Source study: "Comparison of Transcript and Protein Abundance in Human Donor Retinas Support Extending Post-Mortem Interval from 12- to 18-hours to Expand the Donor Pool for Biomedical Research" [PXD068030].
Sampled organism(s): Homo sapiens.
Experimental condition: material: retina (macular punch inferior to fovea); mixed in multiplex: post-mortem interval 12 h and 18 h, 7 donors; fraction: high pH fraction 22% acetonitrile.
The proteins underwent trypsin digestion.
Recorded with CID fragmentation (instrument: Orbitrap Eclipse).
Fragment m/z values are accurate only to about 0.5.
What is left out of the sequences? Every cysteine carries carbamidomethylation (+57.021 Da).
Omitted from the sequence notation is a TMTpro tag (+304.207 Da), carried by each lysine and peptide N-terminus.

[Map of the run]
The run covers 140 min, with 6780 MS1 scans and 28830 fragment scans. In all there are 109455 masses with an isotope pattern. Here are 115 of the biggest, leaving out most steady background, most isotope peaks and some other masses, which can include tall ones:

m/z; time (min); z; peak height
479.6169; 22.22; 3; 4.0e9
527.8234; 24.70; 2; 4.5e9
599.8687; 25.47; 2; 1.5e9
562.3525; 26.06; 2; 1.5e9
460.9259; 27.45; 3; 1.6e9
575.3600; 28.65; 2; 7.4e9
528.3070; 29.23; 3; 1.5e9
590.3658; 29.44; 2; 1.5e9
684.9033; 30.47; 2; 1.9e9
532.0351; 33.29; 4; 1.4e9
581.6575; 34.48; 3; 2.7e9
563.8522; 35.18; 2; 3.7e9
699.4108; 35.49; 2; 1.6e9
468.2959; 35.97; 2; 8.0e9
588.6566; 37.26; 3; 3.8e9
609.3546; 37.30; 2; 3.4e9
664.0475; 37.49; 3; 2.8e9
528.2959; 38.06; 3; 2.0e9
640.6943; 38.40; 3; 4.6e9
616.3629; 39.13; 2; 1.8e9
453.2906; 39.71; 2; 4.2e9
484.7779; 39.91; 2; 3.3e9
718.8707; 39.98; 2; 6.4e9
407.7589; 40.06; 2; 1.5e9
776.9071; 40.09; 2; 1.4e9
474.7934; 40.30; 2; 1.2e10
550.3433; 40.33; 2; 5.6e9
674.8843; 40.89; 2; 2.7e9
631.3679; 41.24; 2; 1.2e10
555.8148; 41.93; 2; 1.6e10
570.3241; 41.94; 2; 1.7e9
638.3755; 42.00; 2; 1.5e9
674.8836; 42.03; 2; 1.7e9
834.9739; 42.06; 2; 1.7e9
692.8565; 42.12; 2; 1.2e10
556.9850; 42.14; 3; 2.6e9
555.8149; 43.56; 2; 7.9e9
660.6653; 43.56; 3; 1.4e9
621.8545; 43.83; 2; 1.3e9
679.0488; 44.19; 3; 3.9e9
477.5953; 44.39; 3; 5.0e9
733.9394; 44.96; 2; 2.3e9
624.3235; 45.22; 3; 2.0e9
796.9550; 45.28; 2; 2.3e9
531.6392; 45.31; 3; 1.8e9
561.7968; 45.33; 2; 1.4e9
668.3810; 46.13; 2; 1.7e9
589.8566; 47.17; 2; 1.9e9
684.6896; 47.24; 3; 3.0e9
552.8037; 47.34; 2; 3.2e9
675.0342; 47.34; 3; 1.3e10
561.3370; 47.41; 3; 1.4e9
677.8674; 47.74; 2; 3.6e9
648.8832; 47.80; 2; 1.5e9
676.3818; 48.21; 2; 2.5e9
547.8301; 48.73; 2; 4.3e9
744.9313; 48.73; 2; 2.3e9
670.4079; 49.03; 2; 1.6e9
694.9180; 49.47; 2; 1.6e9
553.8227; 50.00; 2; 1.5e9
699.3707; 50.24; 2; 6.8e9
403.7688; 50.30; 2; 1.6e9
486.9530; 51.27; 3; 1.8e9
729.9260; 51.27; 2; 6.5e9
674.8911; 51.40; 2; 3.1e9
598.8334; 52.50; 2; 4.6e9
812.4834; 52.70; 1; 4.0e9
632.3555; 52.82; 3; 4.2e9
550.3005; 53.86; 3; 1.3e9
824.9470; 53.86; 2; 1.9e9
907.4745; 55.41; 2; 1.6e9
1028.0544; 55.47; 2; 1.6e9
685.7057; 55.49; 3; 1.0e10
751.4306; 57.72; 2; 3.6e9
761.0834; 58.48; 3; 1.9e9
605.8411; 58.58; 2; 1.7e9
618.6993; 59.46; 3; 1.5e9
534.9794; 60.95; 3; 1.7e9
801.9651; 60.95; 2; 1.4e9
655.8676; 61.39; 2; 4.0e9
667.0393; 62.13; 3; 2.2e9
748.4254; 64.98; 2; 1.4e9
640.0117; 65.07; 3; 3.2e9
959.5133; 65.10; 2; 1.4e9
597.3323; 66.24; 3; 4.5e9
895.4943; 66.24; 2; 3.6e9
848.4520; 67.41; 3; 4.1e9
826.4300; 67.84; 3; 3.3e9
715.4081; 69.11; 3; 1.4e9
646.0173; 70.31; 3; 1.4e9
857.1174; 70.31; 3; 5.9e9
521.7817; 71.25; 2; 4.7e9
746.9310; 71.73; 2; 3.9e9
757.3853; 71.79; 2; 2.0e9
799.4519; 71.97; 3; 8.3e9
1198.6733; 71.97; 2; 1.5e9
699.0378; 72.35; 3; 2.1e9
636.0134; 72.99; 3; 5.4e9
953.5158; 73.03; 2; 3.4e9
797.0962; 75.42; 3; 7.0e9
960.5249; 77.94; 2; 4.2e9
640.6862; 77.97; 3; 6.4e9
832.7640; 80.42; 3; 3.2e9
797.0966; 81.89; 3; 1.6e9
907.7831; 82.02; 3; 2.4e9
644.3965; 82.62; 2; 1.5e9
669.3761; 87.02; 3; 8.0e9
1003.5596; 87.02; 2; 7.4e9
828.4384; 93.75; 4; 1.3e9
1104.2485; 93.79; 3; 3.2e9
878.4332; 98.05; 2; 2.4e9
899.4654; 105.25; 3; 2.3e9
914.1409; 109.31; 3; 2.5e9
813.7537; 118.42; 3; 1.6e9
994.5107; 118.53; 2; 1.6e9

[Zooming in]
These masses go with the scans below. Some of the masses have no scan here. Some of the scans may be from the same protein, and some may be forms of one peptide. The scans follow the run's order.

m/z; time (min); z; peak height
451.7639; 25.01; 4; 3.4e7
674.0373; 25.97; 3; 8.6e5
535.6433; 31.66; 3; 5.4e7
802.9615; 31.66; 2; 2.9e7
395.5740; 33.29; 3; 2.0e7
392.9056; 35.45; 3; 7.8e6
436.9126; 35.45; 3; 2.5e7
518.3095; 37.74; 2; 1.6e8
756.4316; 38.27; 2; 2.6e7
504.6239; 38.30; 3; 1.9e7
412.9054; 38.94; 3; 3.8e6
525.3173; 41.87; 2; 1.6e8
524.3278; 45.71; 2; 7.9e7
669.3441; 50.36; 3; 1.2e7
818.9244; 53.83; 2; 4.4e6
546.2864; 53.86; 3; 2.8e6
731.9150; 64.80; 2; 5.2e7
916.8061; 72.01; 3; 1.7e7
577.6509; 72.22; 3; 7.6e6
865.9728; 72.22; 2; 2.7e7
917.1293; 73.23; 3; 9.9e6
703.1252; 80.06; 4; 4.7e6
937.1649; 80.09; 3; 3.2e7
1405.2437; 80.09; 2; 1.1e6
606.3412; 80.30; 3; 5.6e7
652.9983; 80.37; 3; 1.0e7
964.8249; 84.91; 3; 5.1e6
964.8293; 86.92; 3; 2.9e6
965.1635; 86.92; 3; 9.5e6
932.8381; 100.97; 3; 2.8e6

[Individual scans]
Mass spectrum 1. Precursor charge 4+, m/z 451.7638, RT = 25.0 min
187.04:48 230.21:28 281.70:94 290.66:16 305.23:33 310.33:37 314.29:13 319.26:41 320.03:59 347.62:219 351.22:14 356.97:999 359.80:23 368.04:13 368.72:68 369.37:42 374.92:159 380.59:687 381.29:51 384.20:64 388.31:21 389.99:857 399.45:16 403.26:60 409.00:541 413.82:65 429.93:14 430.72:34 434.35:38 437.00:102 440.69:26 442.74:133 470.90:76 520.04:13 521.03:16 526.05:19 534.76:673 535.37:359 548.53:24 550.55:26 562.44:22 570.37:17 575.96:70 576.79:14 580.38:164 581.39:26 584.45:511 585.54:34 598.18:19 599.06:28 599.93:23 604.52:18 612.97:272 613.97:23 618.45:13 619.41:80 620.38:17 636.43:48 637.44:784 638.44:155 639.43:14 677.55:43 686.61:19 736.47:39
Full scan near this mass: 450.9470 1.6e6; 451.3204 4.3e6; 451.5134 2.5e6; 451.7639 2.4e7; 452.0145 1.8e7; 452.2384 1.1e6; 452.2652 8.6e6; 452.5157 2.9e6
Possible sequences:
1. RVEHNQVGEK (confidence 98%)
Assignments:
356.97: b6^3+
389.99: b7^3+
409.00: b8^3+
442.74: y9-18^3+
470.90: b5^2+
534.76: b6^2+
562.44: y2-18
580.38: y2
581.39: y2 13C
584.45: b7^2+
612.97: b8^2+
619.41: y3-18
620.38: y3-18 13C
637.44: y3
638.44: y3 13C
677.55: b9^2+
736.47: y4

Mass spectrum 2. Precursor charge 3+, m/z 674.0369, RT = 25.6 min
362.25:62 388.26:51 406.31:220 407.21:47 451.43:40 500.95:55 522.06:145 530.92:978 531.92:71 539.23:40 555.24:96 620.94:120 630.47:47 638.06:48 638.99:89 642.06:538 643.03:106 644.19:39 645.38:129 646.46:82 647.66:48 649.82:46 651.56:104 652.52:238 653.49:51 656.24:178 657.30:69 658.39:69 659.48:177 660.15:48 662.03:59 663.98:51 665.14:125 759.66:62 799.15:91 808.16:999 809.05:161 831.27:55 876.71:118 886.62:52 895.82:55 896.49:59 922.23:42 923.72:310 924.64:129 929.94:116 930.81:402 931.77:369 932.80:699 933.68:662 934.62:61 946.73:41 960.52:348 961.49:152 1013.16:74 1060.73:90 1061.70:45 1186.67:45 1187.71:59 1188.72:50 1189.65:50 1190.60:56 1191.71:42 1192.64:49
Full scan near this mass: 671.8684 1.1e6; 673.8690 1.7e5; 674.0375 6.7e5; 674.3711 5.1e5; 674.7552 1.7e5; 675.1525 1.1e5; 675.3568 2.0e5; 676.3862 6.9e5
Possible sequences:
1. TPPSSGEPPKSGDR (confidence 90%)
Assignments:
406.31: b1
407.21: b1 13C
522.06: y7-18^2+
530.92: y7^2+
759.66: y12^2+
799.15: y13-18^2+
808.16: y13^2+
923.72: b13^2+
960.52: b7
961.49: b7 13C
1060.73: y7
1061.70: y7 13C
1189.65: y8

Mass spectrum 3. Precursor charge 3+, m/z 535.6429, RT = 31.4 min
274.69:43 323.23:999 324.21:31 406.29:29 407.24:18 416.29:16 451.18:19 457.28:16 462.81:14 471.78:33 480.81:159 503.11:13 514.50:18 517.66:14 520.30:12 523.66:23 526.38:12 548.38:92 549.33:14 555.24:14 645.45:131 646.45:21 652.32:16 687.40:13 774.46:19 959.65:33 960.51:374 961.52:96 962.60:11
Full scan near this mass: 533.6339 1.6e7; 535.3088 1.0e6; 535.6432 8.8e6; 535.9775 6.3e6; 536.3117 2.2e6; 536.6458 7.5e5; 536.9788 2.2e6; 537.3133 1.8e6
Compared with scan 2, this peptide measures about 415.18 Da lighter. Shared peaks include that scan's b1 and b7. Moved by the same mass, divided by the ion's charge: scan 2's y7 to 645.45 (y3 here), y7^2+ to 323.23 (y3^2+ here).
Possible sequences:
1. TPPSSGEPPK (confidence 99%)
Assignments:
274.69: y2^2+
323.23: y3^2+
406.29: b1
471.78: b7-18^2+
480.81: b7^2+
548.38: y2
549.33: y2 13C
645.45: y3
646.45: y3 13C
960.51: b7
961.52: b7 13C

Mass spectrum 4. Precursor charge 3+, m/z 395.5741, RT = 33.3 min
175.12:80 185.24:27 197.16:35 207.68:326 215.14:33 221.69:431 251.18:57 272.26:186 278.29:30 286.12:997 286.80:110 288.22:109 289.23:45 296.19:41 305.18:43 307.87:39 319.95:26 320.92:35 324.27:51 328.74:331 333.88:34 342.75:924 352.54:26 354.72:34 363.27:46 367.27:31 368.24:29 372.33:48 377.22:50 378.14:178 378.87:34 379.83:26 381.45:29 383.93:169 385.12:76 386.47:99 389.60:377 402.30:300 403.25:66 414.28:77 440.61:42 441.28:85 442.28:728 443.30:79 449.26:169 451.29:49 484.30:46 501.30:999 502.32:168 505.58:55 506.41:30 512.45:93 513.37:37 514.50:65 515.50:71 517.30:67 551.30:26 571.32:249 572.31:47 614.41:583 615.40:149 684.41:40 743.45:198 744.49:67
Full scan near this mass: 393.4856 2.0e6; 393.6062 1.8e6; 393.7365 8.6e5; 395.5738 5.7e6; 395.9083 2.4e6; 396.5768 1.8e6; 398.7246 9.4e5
Possible sequences:
1. HELVNIR (confidence 99%)
Assignments:
175.12: y1
221.69: b1^2+
251.18: y4^2+
286.12: b2^2+
288.22: y2
342.75: b3^2+
372.33: y6^2+
389.60: precursor-18^3+
402.30: y3
403.25: y3 13C
414.28: a1
442.28: b1
443.30: b1 13C
449.26: b5^2+
501.30: y4
502.32: y4 13C
571.32: b2
572.31: b2 13C
614.41: y5
615.40: y5 13C
684.41: b3
743.45: y6
744.49: y6 13C

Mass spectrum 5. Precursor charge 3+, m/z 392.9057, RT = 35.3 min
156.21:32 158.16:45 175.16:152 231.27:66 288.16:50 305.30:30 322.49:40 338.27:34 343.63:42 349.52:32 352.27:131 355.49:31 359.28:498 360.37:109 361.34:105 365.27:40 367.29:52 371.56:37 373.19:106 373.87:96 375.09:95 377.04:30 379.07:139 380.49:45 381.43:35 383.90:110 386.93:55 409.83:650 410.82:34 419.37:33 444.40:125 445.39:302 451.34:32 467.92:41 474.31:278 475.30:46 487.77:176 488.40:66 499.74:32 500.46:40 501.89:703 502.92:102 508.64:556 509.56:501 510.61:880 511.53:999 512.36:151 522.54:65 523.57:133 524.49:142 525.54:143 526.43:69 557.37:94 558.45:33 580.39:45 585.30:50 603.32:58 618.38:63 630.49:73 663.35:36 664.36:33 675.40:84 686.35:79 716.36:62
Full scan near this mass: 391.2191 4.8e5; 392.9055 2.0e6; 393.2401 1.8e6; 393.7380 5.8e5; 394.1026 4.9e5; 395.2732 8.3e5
Possible sequences:
1. RLEDALR (confidence 95%)
Assignments:
175.16: y1
288.16: y2
352.27: b3^2+
359.28: y3
360.37: y3 13C
409.83: b4^2+
445.39: b5^2+
474.31: y4
475.30: y4 13C
501.89: b6^2+
557.37: b2-17
558.45: b2-17 13C
603.32: y5
675.40: a3
716.36: y6

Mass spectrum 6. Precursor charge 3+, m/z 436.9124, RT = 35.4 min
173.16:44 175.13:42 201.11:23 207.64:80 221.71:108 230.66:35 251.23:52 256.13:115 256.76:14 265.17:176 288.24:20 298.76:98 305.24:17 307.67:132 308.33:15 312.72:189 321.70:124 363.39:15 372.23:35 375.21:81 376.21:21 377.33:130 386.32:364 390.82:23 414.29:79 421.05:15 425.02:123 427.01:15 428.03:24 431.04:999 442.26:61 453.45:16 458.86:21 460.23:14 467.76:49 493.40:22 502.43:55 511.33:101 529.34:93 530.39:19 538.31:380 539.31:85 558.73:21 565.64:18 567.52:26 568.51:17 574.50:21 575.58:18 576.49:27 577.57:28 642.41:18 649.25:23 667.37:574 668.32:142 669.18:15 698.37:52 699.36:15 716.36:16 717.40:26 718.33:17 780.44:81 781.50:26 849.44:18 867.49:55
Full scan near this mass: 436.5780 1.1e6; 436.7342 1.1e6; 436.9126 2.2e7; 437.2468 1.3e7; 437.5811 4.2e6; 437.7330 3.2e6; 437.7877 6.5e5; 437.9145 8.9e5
Possible sequences:
1. HSLEYSLR (confidence 99%)
Assignments:
175.13: y1
221.71: b1^2+
265.17: b2^2+
321.70: b3^2+
375.21: y3
376.21: y3 13C
377.33: b4-18^2+
386.32: b4^2+
390.82: y6^2+
414.29: a1
431.04: precursor-18^3+
442.26: b1
458.86: b5-18^2+
467.76: b5^2+
511.33: b6^2+ or b2-18
529.34: b2
530.39: b2 13C
538.31: y4
539.31: y4 13C
667.37: y5
668.32: y5 13C
780.44: y6
781.50: y6 13C
867.49: y7

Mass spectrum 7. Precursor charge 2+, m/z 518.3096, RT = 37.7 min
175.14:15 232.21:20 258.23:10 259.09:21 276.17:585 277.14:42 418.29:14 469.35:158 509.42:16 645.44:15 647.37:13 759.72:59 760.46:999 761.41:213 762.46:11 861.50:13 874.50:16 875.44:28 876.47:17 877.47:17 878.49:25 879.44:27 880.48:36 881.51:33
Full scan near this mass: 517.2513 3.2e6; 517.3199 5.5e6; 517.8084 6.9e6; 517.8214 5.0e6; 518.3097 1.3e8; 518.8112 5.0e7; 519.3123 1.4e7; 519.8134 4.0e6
Possible sequences:
1. LGGLDTR (confidence 65%)
Assignments:
175.14: y1
259.09: y2-17
276.17: y2
418.29: b1
645.44: b4
760.46: b5
761.41: b5 13C
861.50: b6

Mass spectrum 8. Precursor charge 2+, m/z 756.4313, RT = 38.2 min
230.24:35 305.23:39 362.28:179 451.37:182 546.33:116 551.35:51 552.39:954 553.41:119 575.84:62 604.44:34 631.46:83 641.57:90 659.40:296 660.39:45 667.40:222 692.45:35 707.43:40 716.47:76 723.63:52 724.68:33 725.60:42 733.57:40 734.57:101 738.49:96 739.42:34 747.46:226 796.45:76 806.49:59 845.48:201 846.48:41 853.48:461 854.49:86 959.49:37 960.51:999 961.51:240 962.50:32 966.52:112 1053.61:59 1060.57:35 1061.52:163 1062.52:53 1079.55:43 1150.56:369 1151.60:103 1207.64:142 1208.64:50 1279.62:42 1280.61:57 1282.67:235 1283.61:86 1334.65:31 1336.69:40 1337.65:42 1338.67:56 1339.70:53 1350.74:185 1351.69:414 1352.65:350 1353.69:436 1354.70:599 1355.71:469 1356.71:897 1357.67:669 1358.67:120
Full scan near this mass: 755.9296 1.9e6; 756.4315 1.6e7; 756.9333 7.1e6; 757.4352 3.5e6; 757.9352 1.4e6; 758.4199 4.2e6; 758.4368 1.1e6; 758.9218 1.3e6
Possible sequences:
1. GPSLGEDTK (confidence 99%)
Assignments:
362.28: b1
451.37: y1
546.33: b3
552.39: y2
553.41: y2 13C
575.84: y8^2+
631.46: a4
659.40: b4
660.39: b4 13C
667.40: y3
716.47: b5
747.46: precursor-18^2+
796.45: y4
845.48: b6
846.48: b6 13C
853.48: y5
854.49: y5 13C
960.51: b7
961.51: b7 13C
966.52: y6
1053.61: y7
1061.52: b8
1062.52: b8 13C
1150.56: y8
1151.60: y8 13C

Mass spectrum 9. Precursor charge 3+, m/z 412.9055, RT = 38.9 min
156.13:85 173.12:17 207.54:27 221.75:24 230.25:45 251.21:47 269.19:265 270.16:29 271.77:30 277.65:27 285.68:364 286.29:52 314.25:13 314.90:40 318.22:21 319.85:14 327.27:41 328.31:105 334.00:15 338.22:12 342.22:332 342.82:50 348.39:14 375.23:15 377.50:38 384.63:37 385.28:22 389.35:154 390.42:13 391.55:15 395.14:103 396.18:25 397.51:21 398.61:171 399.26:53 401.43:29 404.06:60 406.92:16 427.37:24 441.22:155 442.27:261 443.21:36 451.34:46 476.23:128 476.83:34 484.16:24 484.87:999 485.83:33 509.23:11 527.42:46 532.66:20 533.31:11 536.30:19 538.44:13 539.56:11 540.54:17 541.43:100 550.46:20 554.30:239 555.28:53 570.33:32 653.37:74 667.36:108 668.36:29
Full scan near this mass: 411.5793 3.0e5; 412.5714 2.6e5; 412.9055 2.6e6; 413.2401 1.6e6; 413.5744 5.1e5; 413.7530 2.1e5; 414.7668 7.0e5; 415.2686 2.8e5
Possible sequences:
1. HQLLGDLH (confidence 99%)
Assignments:
156.13: y1
269.19: y2
277.65: y5^2+
285.68: b2^2+
342.22: b3^2+
389.35: y7-18^2+
398.61: b4^2+ or y7^2+
427.37: b5^2+
441.22: y4
442.27: b1
443.21: b1 13C
476.23: b6-17^2+ or b6-18^2+
484.87: b6^2+
541.43: b7^2+
554.30: y5
555.28: y5 13C
570.33: b2
667.36: y6
668.36: y6 13C

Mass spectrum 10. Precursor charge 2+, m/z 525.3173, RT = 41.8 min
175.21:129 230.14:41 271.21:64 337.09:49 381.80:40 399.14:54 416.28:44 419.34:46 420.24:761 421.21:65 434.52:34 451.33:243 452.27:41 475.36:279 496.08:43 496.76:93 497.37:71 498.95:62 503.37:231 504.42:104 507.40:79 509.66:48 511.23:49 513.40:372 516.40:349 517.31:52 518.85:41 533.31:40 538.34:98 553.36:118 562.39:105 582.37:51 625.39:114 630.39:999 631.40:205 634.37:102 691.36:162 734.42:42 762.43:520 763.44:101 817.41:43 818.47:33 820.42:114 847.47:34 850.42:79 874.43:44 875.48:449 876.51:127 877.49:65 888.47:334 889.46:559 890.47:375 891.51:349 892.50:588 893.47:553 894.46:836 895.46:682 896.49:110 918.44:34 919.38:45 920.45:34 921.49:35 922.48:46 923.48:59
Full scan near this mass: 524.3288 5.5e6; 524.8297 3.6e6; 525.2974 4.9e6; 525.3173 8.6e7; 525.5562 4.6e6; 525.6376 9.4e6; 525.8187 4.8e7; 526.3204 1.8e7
Possible sequences:
1. DLTGALR (confidence 98%)
Assignments:
175.21: y1
271.21: y2-17
399.14: y4-17
416.28: y4
420.24: b1
421.21: b1 13C
516.40: precursor-18^2+
533.31: b2
630.39: y6
631.40: y6 13C
634.37: b3
691.36: b4
734.42: a5
762.43: b5
763.44: b5 13C
847.47: a6
875.48: b6
876.51: b6 13C

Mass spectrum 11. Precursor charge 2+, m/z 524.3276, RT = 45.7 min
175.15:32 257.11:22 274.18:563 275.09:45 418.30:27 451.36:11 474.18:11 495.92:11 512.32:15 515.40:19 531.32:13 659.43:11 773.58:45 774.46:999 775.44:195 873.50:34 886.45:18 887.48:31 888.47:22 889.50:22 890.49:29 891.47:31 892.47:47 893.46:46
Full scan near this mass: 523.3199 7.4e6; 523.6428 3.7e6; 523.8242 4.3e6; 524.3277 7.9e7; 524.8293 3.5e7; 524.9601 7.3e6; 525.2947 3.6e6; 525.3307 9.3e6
Possible sequences: none found

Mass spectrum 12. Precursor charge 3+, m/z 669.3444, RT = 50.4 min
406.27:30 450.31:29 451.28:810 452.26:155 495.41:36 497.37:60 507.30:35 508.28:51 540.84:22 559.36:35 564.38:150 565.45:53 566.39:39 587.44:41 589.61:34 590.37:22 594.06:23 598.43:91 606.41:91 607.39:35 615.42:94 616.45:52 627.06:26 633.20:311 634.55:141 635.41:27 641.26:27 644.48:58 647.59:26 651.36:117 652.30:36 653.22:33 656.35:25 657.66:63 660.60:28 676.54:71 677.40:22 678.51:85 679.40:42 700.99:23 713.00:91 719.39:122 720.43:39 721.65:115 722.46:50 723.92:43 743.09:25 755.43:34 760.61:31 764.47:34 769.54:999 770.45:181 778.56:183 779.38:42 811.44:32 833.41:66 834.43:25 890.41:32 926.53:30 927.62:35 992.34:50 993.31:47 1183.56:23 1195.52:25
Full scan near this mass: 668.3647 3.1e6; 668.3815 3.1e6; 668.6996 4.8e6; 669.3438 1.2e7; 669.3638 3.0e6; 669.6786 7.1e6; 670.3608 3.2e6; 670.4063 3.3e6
Possible sequences:
1. DSVLNCSDCSIK (confidence 99%)
Assignments:
451.28: y1
452.26: y1 13C
564.38: y2
565.45: y2 13C
587.44: y7^2+
598.43: b8^2+
606.41: b3
607.39: b3 13C
651.36: y3
652.30: y3 13C
678.51: b9^2+
700.99: y9^2+
713.00: b10-18^2+
719.39: b4
720.43: b4 13C
721.65: b10^2+
769.54: b11-18^2+
778.56: b11^2+
811.44: y4
833.41: b5
834.43: b5 13C
926.53: y5
1195.52: b8

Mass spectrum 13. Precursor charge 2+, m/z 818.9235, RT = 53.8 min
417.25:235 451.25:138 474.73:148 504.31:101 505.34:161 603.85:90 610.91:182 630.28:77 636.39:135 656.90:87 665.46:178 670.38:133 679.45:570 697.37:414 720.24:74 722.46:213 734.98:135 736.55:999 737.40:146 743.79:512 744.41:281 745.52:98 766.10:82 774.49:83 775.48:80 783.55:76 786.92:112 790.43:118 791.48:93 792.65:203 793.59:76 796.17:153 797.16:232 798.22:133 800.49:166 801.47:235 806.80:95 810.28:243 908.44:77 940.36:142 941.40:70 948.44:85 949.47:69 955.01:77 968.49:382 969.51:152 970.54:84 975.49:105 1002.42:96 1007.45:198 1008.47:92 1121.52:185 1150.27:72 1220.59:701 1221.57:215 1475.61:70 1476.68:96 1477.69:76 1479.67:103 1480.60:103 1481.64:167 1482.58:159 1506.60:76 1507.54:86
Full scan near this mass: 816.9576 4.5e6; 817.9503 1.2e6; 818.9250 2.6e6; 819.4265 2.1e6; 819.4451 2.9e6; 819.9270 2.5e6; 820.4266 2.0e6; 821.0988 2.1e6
Possible sequences:
1. TAGYPNVNVHNF (confidence 99%)
Assignments:
417.25: y3
630.28: y5
679.45: b10^2+ or b4-18
697.37: b4
736.55: b11^2+
908.44: b6
940.36: y8
941.40: y8 13C
1007.45: b7
1008.47: b7 13C
1121.52: b8
1220.59: b9
1221.57: b9 13C

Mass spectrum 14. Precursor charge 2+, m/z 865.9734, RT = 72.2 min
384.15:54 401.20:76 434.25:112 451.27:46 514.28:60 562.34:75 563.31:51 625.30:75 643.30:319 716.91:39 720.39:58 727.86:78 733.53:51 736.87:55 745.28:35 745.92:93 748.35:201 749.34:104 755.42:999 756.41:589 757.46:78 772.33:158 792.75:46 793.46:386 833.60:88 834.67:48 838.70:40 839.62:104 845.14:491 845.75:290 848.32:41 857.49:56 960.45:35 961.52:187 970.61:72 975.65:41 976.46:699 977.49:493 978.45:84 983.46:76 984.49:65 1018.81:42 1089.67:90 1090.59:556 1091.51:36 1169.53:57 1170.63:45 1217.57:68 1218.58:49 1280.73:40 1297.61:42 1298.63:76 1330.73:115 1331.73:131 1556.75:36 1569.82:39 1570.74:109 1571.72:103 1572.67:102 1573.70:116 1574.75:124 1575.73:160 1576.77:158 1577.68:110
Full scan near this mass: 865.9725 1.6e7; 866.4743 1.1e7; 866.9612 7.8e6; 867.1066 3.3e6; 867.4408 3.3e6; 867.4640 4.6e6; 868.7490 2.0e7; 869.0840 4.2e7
Possible sequences:
1. EQWLN(+0.98)GLALPER (confidence 95%)
Assignments:
384.15: y3-17
401.20: y3
434.25: b1
514.28: y4
562.34: b2
720.39: a3
748.35: b3
749.34: b3 13C
755.42: y7
756.41: y7 13C
833.60: a4
976.46: b5
977.49: b5 13C
983.46: y9
1169.53: y10
1170.63: y10 13C
1217.57: b8
1218.58: b8 13C
1280.73: y11-17
1297.61: y11
1330.73: b9
1556.75: b11

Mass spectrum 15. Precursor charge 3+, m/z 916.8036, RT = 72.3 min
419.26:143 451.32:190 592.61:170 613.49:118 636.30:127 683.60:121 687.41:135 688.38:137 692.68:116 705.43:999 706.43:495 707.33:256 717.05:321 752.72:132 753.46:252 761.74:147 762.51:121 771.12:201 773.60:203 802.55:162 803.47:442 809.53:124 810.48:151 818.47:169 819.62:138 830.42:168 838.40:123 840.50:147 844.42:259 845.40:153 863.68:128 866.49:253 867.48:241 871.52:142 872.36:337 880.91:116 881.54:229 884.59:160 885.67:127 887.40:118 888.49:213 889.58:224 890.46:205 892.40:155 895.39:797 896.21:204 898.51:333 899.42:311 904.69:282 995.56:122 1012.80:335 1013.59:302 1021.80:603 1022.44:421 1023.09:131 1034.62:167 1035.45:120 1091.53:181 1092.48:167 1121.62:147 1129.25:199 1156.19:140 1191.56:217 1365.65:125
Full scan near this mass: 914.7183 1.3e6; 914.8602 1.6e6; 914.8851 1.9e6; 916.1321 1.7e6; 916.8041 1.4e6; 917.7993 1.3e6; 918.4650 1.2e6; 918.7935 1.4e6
Possible sequences:
1. LDDGHLNNSLSSPVQADVYFPR (confidence 90%)
Assignments:
419.26: y3
592.61: b8^2+
683.60: y12^2+
687.41: b4-18
692.68: b10^2+
705.43: b4
706.43: b4 13C
840.50: y15^2+
995.56: y8
1022.44: y18^2+
1034.62: b17^2+
1191.56: y10
1365.65: y12 or b10-18

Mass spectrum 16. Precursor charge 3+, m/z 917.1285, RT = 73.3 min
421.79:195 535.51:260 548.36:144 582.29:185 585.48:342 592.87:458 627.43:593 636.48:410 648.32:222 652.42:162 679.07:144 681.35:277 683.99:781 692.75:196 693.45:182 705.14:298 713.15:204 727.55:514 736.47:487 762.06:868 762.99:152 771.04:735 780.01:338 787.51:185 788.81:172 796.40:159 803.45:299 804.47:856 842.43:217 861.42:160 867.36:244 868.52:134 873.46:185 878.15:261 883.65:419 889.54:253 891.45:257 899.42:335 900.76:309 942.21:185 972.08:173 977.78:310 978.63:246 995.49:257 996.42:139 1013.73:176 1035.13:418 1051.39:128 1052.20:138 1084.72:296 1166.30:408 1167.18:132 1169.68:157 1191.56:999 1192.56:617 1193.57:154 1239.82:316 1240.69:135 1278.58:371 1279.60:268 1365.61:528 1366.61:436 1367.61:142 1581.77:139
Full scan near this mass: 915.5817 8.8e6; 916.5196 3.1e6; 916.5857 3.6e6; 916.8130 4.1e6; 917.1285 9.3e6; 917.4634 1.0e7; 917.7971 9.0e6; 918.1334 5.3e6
Compared with scan 15, this peptide measures about 0.97 Da heavier. Shared peaks include that scan's b4, b8^2+, b10^2+, y8 and y10.
Possible sequences:
1. LDDGHLNN(+0.98)SLSSPVQADVYFPR (confidence 60%)
2. LDDGHLN(+0.98)NSLSSPVQADVYFPR (confidence 40%)
The fragments leave the site open.
Assignments (first sequence):
421.79: b5^2+
535.51: b7^2+
582.29: y4
592.87: b8^2+
636.48: b9^2+
648.32: b3
681.35: y5
692.75: b10^2+
705.14: b4
727.55: b11-18^2+
736.47: b11^2+
771.04: b12-18^2+
780.01: b12^2+
796.40: y6
842.43: b5
867.36: y7
868.52: y7 13C
878.15: b14^2+
942.21: b15^2+
977.78: b16^2+
995.49: y8
996.42: y8 13C
1035.13: b17^2+
1051.39: y19^2+ or b7-18
1084.72: b18^2+
1166.30: b19^2+ or y21^2+
1191.56: y10
1192.56: y10 13C
1239.82: b20^2+
1278.58: y11
1279.60: y11 13C
1365.61: y12
1366.61: y12 13C

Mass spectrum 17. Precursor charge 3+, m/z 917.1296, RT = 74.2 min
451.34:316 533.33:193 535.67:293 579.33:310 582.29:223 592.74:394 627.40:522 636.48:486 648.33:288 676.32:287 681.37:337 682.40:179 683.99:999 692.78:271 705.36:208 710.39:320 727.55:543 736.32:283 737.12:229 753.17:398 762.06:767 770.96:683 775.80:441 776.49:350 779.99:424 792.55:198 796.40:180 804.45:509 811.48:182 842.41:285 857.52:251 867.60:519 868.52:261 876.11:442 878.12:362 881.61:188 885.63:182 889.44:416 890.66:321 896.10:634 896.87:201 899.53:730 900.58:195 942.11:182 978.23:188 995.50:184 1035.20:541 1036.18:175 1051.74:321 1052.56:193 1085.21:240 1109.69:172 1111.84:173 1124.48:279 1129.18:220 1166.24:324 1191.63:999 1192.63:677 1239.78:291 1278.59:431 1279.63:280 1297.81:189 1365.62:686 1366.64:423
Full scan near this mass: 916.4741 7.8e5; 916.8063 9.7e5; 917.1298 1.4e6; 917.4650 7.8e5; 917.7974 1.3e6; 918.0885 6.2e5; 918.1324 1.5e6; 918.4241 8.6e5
Relative to scan 15, the neutral mass is about 0.98 Da heavier. Recurring here: scan 15's b4, b8^2+, b10^2+, y8 and y10.
Possible sequences:
1. LDDGHLN(+0.98)NSLSSPVQADVYFPR (confidence 55%)
2. LDDGHLNN(+0.98)SLSSPVQADVYFPR (confidence 40%)
The fragments leave the site open.
Assignments (first sequence):
533.33: b2
582.29: y4
592.74: b8^2+
636.48: b9^2+
648.33: b3
681.37: y5
682.40: y5 13C
692.78: b10^2+
705.36: b4
736.32: b11^2+
779.99: b12^2+
796.40: y6
842.41: b5
867.60: y7
868.52: y7 13C
878.12: b14^2+
942.11: b15^2+
995.50: y8
1035.20: b17^2+
1051.74: y19^2+
1166.24: b19^2+
1191.63: y10
1192.63: y10 13C
1239.78: b20^2+
1278.59: y11
1279.63: y11 13C
1365.62: y12
1366.64: y12 13C

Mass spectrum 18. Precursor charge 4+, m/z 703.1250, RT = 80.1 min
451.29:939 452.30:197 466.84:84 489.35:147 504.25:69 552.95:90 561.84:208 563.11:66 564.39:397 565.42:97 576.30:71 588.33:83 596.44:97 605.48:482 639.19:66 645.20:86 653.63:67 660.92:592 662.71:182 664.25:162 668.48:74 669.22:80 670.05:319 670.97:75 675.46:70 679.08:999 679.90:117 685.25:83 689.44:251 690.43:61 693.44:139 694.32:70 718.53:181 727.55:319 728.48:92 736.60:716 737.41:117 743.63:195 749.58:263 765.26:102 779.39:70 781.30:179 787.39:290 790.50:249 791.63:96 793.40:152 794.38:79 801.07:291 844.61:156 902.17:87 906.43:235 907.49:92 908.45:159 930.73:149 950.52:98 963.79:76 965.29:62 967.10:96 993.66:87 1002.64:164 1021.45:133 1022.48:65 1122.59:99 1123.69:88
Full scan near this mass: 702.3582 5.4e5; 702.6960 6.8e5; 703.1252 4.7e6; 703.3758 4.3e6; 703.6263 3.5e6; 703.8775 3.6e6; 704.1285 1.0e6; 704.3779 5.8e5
Possible sequences:
1. AISLTCGDSEDPPADVAIELK (confidence 99%)
Assignments:
451.29: y1
452.30: y1 13C
489.35: b2
564.39: y2
565.42: y2 13C
576.30: b3
605.48: b9^2+
660.92: b10-18^2+
670.05: b10^2+
675.46: y3-18
679.08: y10^2+
689.44: b4
690.43: b4 13C
693.44: y3
694.32: y3 13C
718.53: b11-18^2+
727.55: b11^2+
736.60: y11^2+
790.50: b5
791.63: b5 13C
801.07: y12^2+
844.61: y13^2+
902.17: y14^2+
930.73: y15^2+
950.52: b6
967.10: b16^2+
993.66: b17-18^2+
1002.64: b17^2+
1122.59: b8

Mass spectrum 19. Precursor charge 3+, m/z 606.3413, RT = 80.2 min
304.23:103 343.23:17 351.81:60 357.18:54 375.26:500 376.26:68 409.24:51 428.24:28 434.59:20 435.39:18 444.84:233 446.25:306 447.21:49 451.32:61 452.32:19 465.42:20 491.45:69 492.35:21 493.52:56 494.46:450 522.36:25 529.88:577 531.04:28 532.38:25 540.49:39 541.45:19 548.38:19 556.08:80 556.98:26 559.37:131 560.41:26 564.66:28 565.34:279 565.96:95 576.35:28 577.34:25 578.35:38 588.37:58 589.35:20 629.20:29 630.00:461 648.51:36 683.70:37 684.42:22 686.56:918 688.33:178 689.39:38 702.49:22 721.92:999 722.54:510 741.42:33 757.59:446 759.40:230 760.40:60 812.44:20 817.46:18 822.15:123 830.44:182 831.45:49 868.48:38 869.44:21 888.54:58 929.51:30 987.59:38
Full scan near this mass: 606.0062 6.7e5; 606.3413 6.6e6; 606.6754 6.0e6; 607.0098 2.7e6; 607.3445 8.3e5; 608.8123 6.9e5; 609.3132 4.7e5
Possible sequences:
1. VQAVDAVAAELAAER (confidence 99%)
Assignments:
304.23: y2
357.18: y3-18
375.26: y3
428.24: y4-18
444.84: b6^2+
446.25: y4
447.21: y4 13C
494.46: b7^2+
529.88: b8^2+
532.38: b2
559.37: y5
560.41: y5 13C
565.34: b9^2+
630.00: b10^2+
684.42: b4-18
686.56: b11^2+
688.33: y6
689.39: y6 13C
702.49: b4
721.92: b12^2+
741.42: y7-18
757.59: b13^2+
759.40: y7
760.40: y7 13C
817.46: b5
822.15: b14^2+
830.44: y8
831.45: y8 13C
888.54: b6
929.51: y9
987.59: b7

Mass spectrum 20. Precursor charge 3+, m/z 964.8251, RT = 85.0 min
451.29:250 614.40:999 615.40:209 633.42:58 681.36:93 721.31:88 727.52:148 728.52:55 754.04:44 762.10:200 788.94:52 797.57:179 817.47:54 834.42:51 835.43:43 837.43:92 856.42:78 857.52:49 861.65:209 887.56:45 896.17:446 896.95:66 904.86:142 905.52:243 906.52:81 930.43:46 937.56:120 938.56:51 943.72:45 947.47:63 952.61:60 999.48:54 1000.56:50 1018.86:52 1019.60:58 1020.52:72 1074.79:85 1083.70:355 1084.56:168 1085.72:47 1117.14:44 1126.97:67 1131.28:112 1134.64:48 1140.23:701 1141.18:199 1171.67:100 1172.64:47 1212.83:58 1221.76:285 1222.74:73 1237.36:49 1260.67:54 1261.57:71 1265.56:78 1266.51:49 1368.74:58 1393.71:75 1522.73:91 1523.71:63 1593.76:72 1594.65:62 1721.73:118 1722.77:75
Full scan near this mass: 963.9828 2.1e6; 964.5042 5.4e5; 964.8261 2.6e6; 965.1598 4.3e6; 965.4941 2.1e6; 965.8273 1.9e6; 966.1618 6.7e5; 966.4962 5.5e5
Possible sequences:
1. TWELANN(+0.98)MQEAQSIDEIYK (confidence 55%)
2. TWELAN(+0.98)NMQEAQSIDEIYK (confidence 40%)
The fragments leave the site open.
Assignments (first sequence):
451.29: y1
614.40: y2
615.40: y2 13C
721.31: b3
727.52: y3
728.52: y3 13C
762.10: b10^2+
797.57: b11^2+
834.42: b4
856.42: y4
857.52: y4 13C
861.65: b12^2+
887.56: b5-18
896.17: b13-18^2+
904.86: b13^2+
905.52: b5
906.52: b5 13C
937.56: y13^2+
952.61: b14-18^2+
1019.60: b6
1074.79: b16-18^2+
1083.70: b16^2+
1131.28: b17-18^2+
1134.64: b7
1140.23: b17^2+
1171.67: y7
1172.64: y7 13C
1221.76: b18^2+
1265.56: b8
1266.51: b8 13C
1393.71: b9
1522.73: b10
1523.71: b10 13C
1593.76: b11
1594.65: b11 13C
1721.73: b12
1722.77: b12 13C

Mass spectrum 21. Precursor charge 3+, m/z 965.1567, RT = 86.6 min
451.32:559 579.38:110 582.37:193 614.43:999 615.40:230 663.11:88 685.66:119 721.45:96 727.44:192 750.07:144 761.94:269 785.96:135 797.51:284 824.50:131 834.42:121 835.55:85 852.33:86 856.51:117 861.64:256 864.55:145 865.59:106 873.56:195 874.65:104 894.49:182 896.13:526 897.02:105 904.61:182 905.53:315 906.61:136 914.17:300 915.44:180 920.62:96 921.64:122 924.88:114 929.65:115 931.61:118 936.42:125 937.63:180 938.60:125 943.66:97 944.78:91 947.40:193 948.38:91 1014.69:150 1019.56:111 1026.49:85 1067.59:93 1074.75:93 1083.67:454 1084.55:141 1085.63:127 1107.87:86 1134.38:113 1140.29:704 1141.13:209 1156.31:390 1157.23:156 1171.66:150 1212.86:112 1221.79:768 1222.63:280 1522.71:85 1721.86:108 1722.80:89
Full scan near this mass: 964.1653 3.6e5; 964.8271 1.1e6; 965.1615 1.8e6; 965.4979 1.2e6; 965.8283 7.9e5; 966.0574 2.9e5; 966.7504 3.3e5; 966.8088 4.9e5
Possible sequences:
1. TWELANN(+0.98)MQEAQSIDEIYK with an M+1 precursor (confidence 80%)
2. TWELANNMQ(+0.98)EAQSIDEIYK with an M+1 precursor (confidence 10%)
Assignments (first sequence):
451.32: y1
614.43: y2
615.40: y2 13C
721.45: b3
727.44: y3
761.94: b10^2+
797.51: b11^2+
834.42: b4
856.51: y4
861.64: b12^2+
896.13: b13-18^2+
905.53: b5
906.61: b5 13C
937.63: y13^2+
1019.56: b6
1067.59: y6-17
1074.75: b16-18^2+
1083.67: b16^2+
1140.29: b17^2+
1171.66: y7
1212.86: b18-18^2+
1221.79: b18^2+
1522.71: b10
1721.86: b12
1722.80: b12 13C

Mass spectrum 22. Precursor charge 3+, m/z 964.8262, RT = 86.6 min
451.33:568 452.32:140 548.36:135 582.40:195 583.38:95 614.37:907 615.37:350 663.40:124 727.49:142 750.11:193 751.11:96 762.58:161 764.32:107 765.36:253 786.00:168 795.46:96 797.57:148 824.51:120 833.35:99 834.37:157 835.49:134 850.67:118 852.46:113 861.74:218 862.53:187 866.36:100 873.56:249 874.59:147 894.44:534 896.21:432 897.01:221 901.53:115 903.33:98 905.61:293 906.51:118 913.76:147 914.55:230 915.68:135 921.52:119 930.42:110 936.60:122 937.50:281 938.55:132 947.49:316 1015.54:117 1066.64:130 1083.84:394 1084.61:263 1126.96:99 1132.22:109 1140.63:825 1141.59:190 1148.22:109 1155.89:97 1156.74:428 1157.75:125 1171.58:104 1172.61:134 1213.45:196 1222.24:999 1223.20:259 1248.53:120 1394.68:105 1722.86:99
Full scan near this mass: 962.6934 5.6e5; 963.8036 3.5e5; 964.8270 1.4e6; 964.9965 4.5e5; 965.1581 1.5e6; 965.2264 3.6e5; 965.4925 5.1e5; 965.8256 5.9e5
Possible sequences:
1. TWELANN(+0.98)MQEAQSIDEIYK (confidence 50%)
2. TWELAN(+0.98)NMQEAQSIDEIYK (confidence 25%)
3. TWELANNMQ(+0.98)EAQSIDEIYK (confidence 10%)
The fragments leave the site open.
Assignments (first sequence):
451.33: y1
452.32: y1 13C
614.37: y2
615.37: y2 13C
727.49: y3
797.57: b11^2+
834.37: b4
852.46: b12-18^2+
861.74: b12^2+
896.21: b13-18^2+
905.61: b5
906.51: b5 13C
937.50: y13^2+
1066.64: y6-18
1083.84: b16^2+
1171.58: y7
1248.53: b8-17

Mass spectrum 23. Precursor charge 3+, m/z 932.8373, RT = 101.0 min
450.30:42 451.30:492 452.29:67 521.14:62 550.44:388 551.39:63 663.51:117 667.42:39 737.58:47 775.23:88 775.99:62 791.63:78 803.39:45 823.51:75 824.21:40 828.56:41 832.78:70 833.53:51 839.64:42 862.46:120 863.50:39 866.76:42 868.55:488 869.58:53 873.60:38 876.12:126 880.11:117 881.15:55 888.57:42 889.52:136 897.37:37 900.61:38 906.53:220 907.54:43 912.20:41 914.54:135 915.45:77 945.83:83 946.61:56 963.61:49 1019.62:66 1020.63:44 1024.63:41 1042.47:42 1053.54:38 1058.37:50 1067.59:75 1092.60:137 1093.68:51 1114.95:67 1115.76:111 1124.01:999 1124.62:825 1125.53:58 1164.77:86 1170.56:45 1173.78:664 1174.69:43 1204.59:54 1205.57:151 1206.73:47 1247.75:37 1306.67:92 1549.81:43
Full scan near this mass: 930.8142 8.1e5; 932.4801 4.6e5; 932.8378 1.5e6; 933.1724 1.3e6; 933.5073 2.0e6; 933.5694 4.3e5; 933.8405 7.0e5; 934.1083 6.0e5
Possible sequences:
1. DDLDVTELTNEDLLDQLVK (confidence 99%)
Assignments:
451.30: y1
452.29: y1 13C
550.44: y2
551.39: y2 13C
663.51: y3
775.23: b11^2+
791.63: y4
862.46: b5
863.50: b5 13C
888.57: y5-18
889.52: b13^2+ or y5-17
906.53: y5
907.54: y5 13C
945.83: b14^2+
963.61: b6
1019.62: y6
1020.63: y6 13C
1067.59: b16^2+
1092.60: b7
1093.68: b7 13C
1115.76: y7-17
1124.01: b17^2+
1164.77: b18-18^2+
1173.78: b18^2+
1205.57: b8
1206.73: b8 13C
1247.75: y8
1306.67: b9
1549.81: b11

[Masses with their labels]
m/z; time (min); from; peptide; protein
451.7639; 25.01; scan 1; RVEHNQVGEK; TMPO
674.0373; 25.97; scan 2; TPPSSGEPPKSGDR; MAPT
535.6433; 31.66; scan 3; TPPSSGEPPK; MAPT
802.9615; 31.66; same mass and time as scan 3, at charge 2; TPPSSGEPPK; MAPT
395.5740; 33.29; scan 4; HELVNIR; TDRD7
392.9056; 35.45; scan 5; RLEDALR; SPTBN2 (or a close relative)
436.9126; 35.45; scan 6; HSLEYSLR; LSAMP
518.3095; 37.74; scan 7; LGGLDTR (uncertain); -
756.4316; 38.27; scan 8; GPSLGEDTK; MAPT
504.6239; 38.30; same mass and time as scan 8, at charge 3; GPSLGEDTK; MAPT
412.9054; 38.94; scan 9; HQLLGDLH; MAPT
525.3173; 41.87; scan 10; DLTGALR; SPTBN2
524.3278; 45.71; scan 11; unlabelled; -
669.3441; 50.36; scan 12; DSVLNCSDCSIK; TDRD7
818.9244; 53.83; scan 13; TAGYPNVNVHNF; SPTBN2
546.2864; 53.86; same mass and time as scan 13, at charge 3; TAGYPNVNVHNF; SPTBN2
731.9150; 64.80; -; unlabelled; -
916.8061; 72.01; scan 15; LDDGHLNNSLSSPVQADVYFPR; LGALSL
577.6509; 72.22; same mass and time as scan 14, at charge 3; EQWLN(+0.98)GLALPER; SPTBN2
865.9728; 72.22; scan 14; EQWLN(+0.98)GLALPER; SPTBN2
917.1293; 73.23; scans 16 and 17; LDDGHLNN(+0.98)SLSSPVQADVYFPR (site uncertain); LGALSL
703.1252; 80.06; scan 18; AISLTCGDSEDPPADVAIELK; LGALSL
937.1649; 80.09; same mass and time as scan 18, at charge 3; AISLTCGDSEDPPADVAIELK; LGALSL
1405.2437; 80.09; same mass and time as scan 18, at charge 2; AISLTCGDSEDPPADVAIELK; LGALSL
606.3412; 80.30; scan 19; VQAVDAVAAELAAER; SPTBN2
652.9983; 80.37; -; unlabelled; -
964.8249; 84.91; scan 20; TWELANN(+0.98)MQEAQSIDEIYK (site uncertain); COPS5
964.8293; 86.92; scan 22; TWELANN(+0.98)MQEAQSIDEIYK (site uncertain); COPS5
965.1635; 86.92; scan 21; TWELANN(+0.98)MQEAQSIDEIYK with an M+1 precursor (uncertain); COPS5
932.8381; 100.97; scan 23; DDLDVTELTNEDLLDQLVK; TMPO (or a close relative)

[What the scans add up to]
- Scans 1 and 23: 2 peptides of Isoform Gamma of Lamina-associated polypeptide 2, isoforms beta/gamma (TMPO, P42167-2). These scans cover residues 108-126 and 216-225 of its 345 residues. 1 of the peptides could also come from a close relative.
- Scans 2, 3, 8 and 9: 4 peptides of Microtubule-associated protein tau (MAPT, P10636). These scans cover residues 190-197, 339-347 and 498-511 of its 758 residues.
- Scans 4 and 12: 2 peptides of Tudor domain-containing protein 7 (TDRD7, Q8NHU6). These scans cover residues 793-804 and 997-1003 of its 1098 residues.
- Scans 5, 10, 13, 14 and 19: 5 peptides of Spectrin beta chain, non-erythrocytic 2 (SPTBN2, O15020). These scans cover residues 190-201, 481-495, 672-678, 872-883 and 1583-1589 of its 2390 residues. 1 of the peptides could also come from a close relative.
- Scans 15, 16, 17 and 18: 2 peptides of Galectin-related protein (LGALSL, Q3ZCW2). These scans cover residues 14-35 and 68-88 of its 172 residues.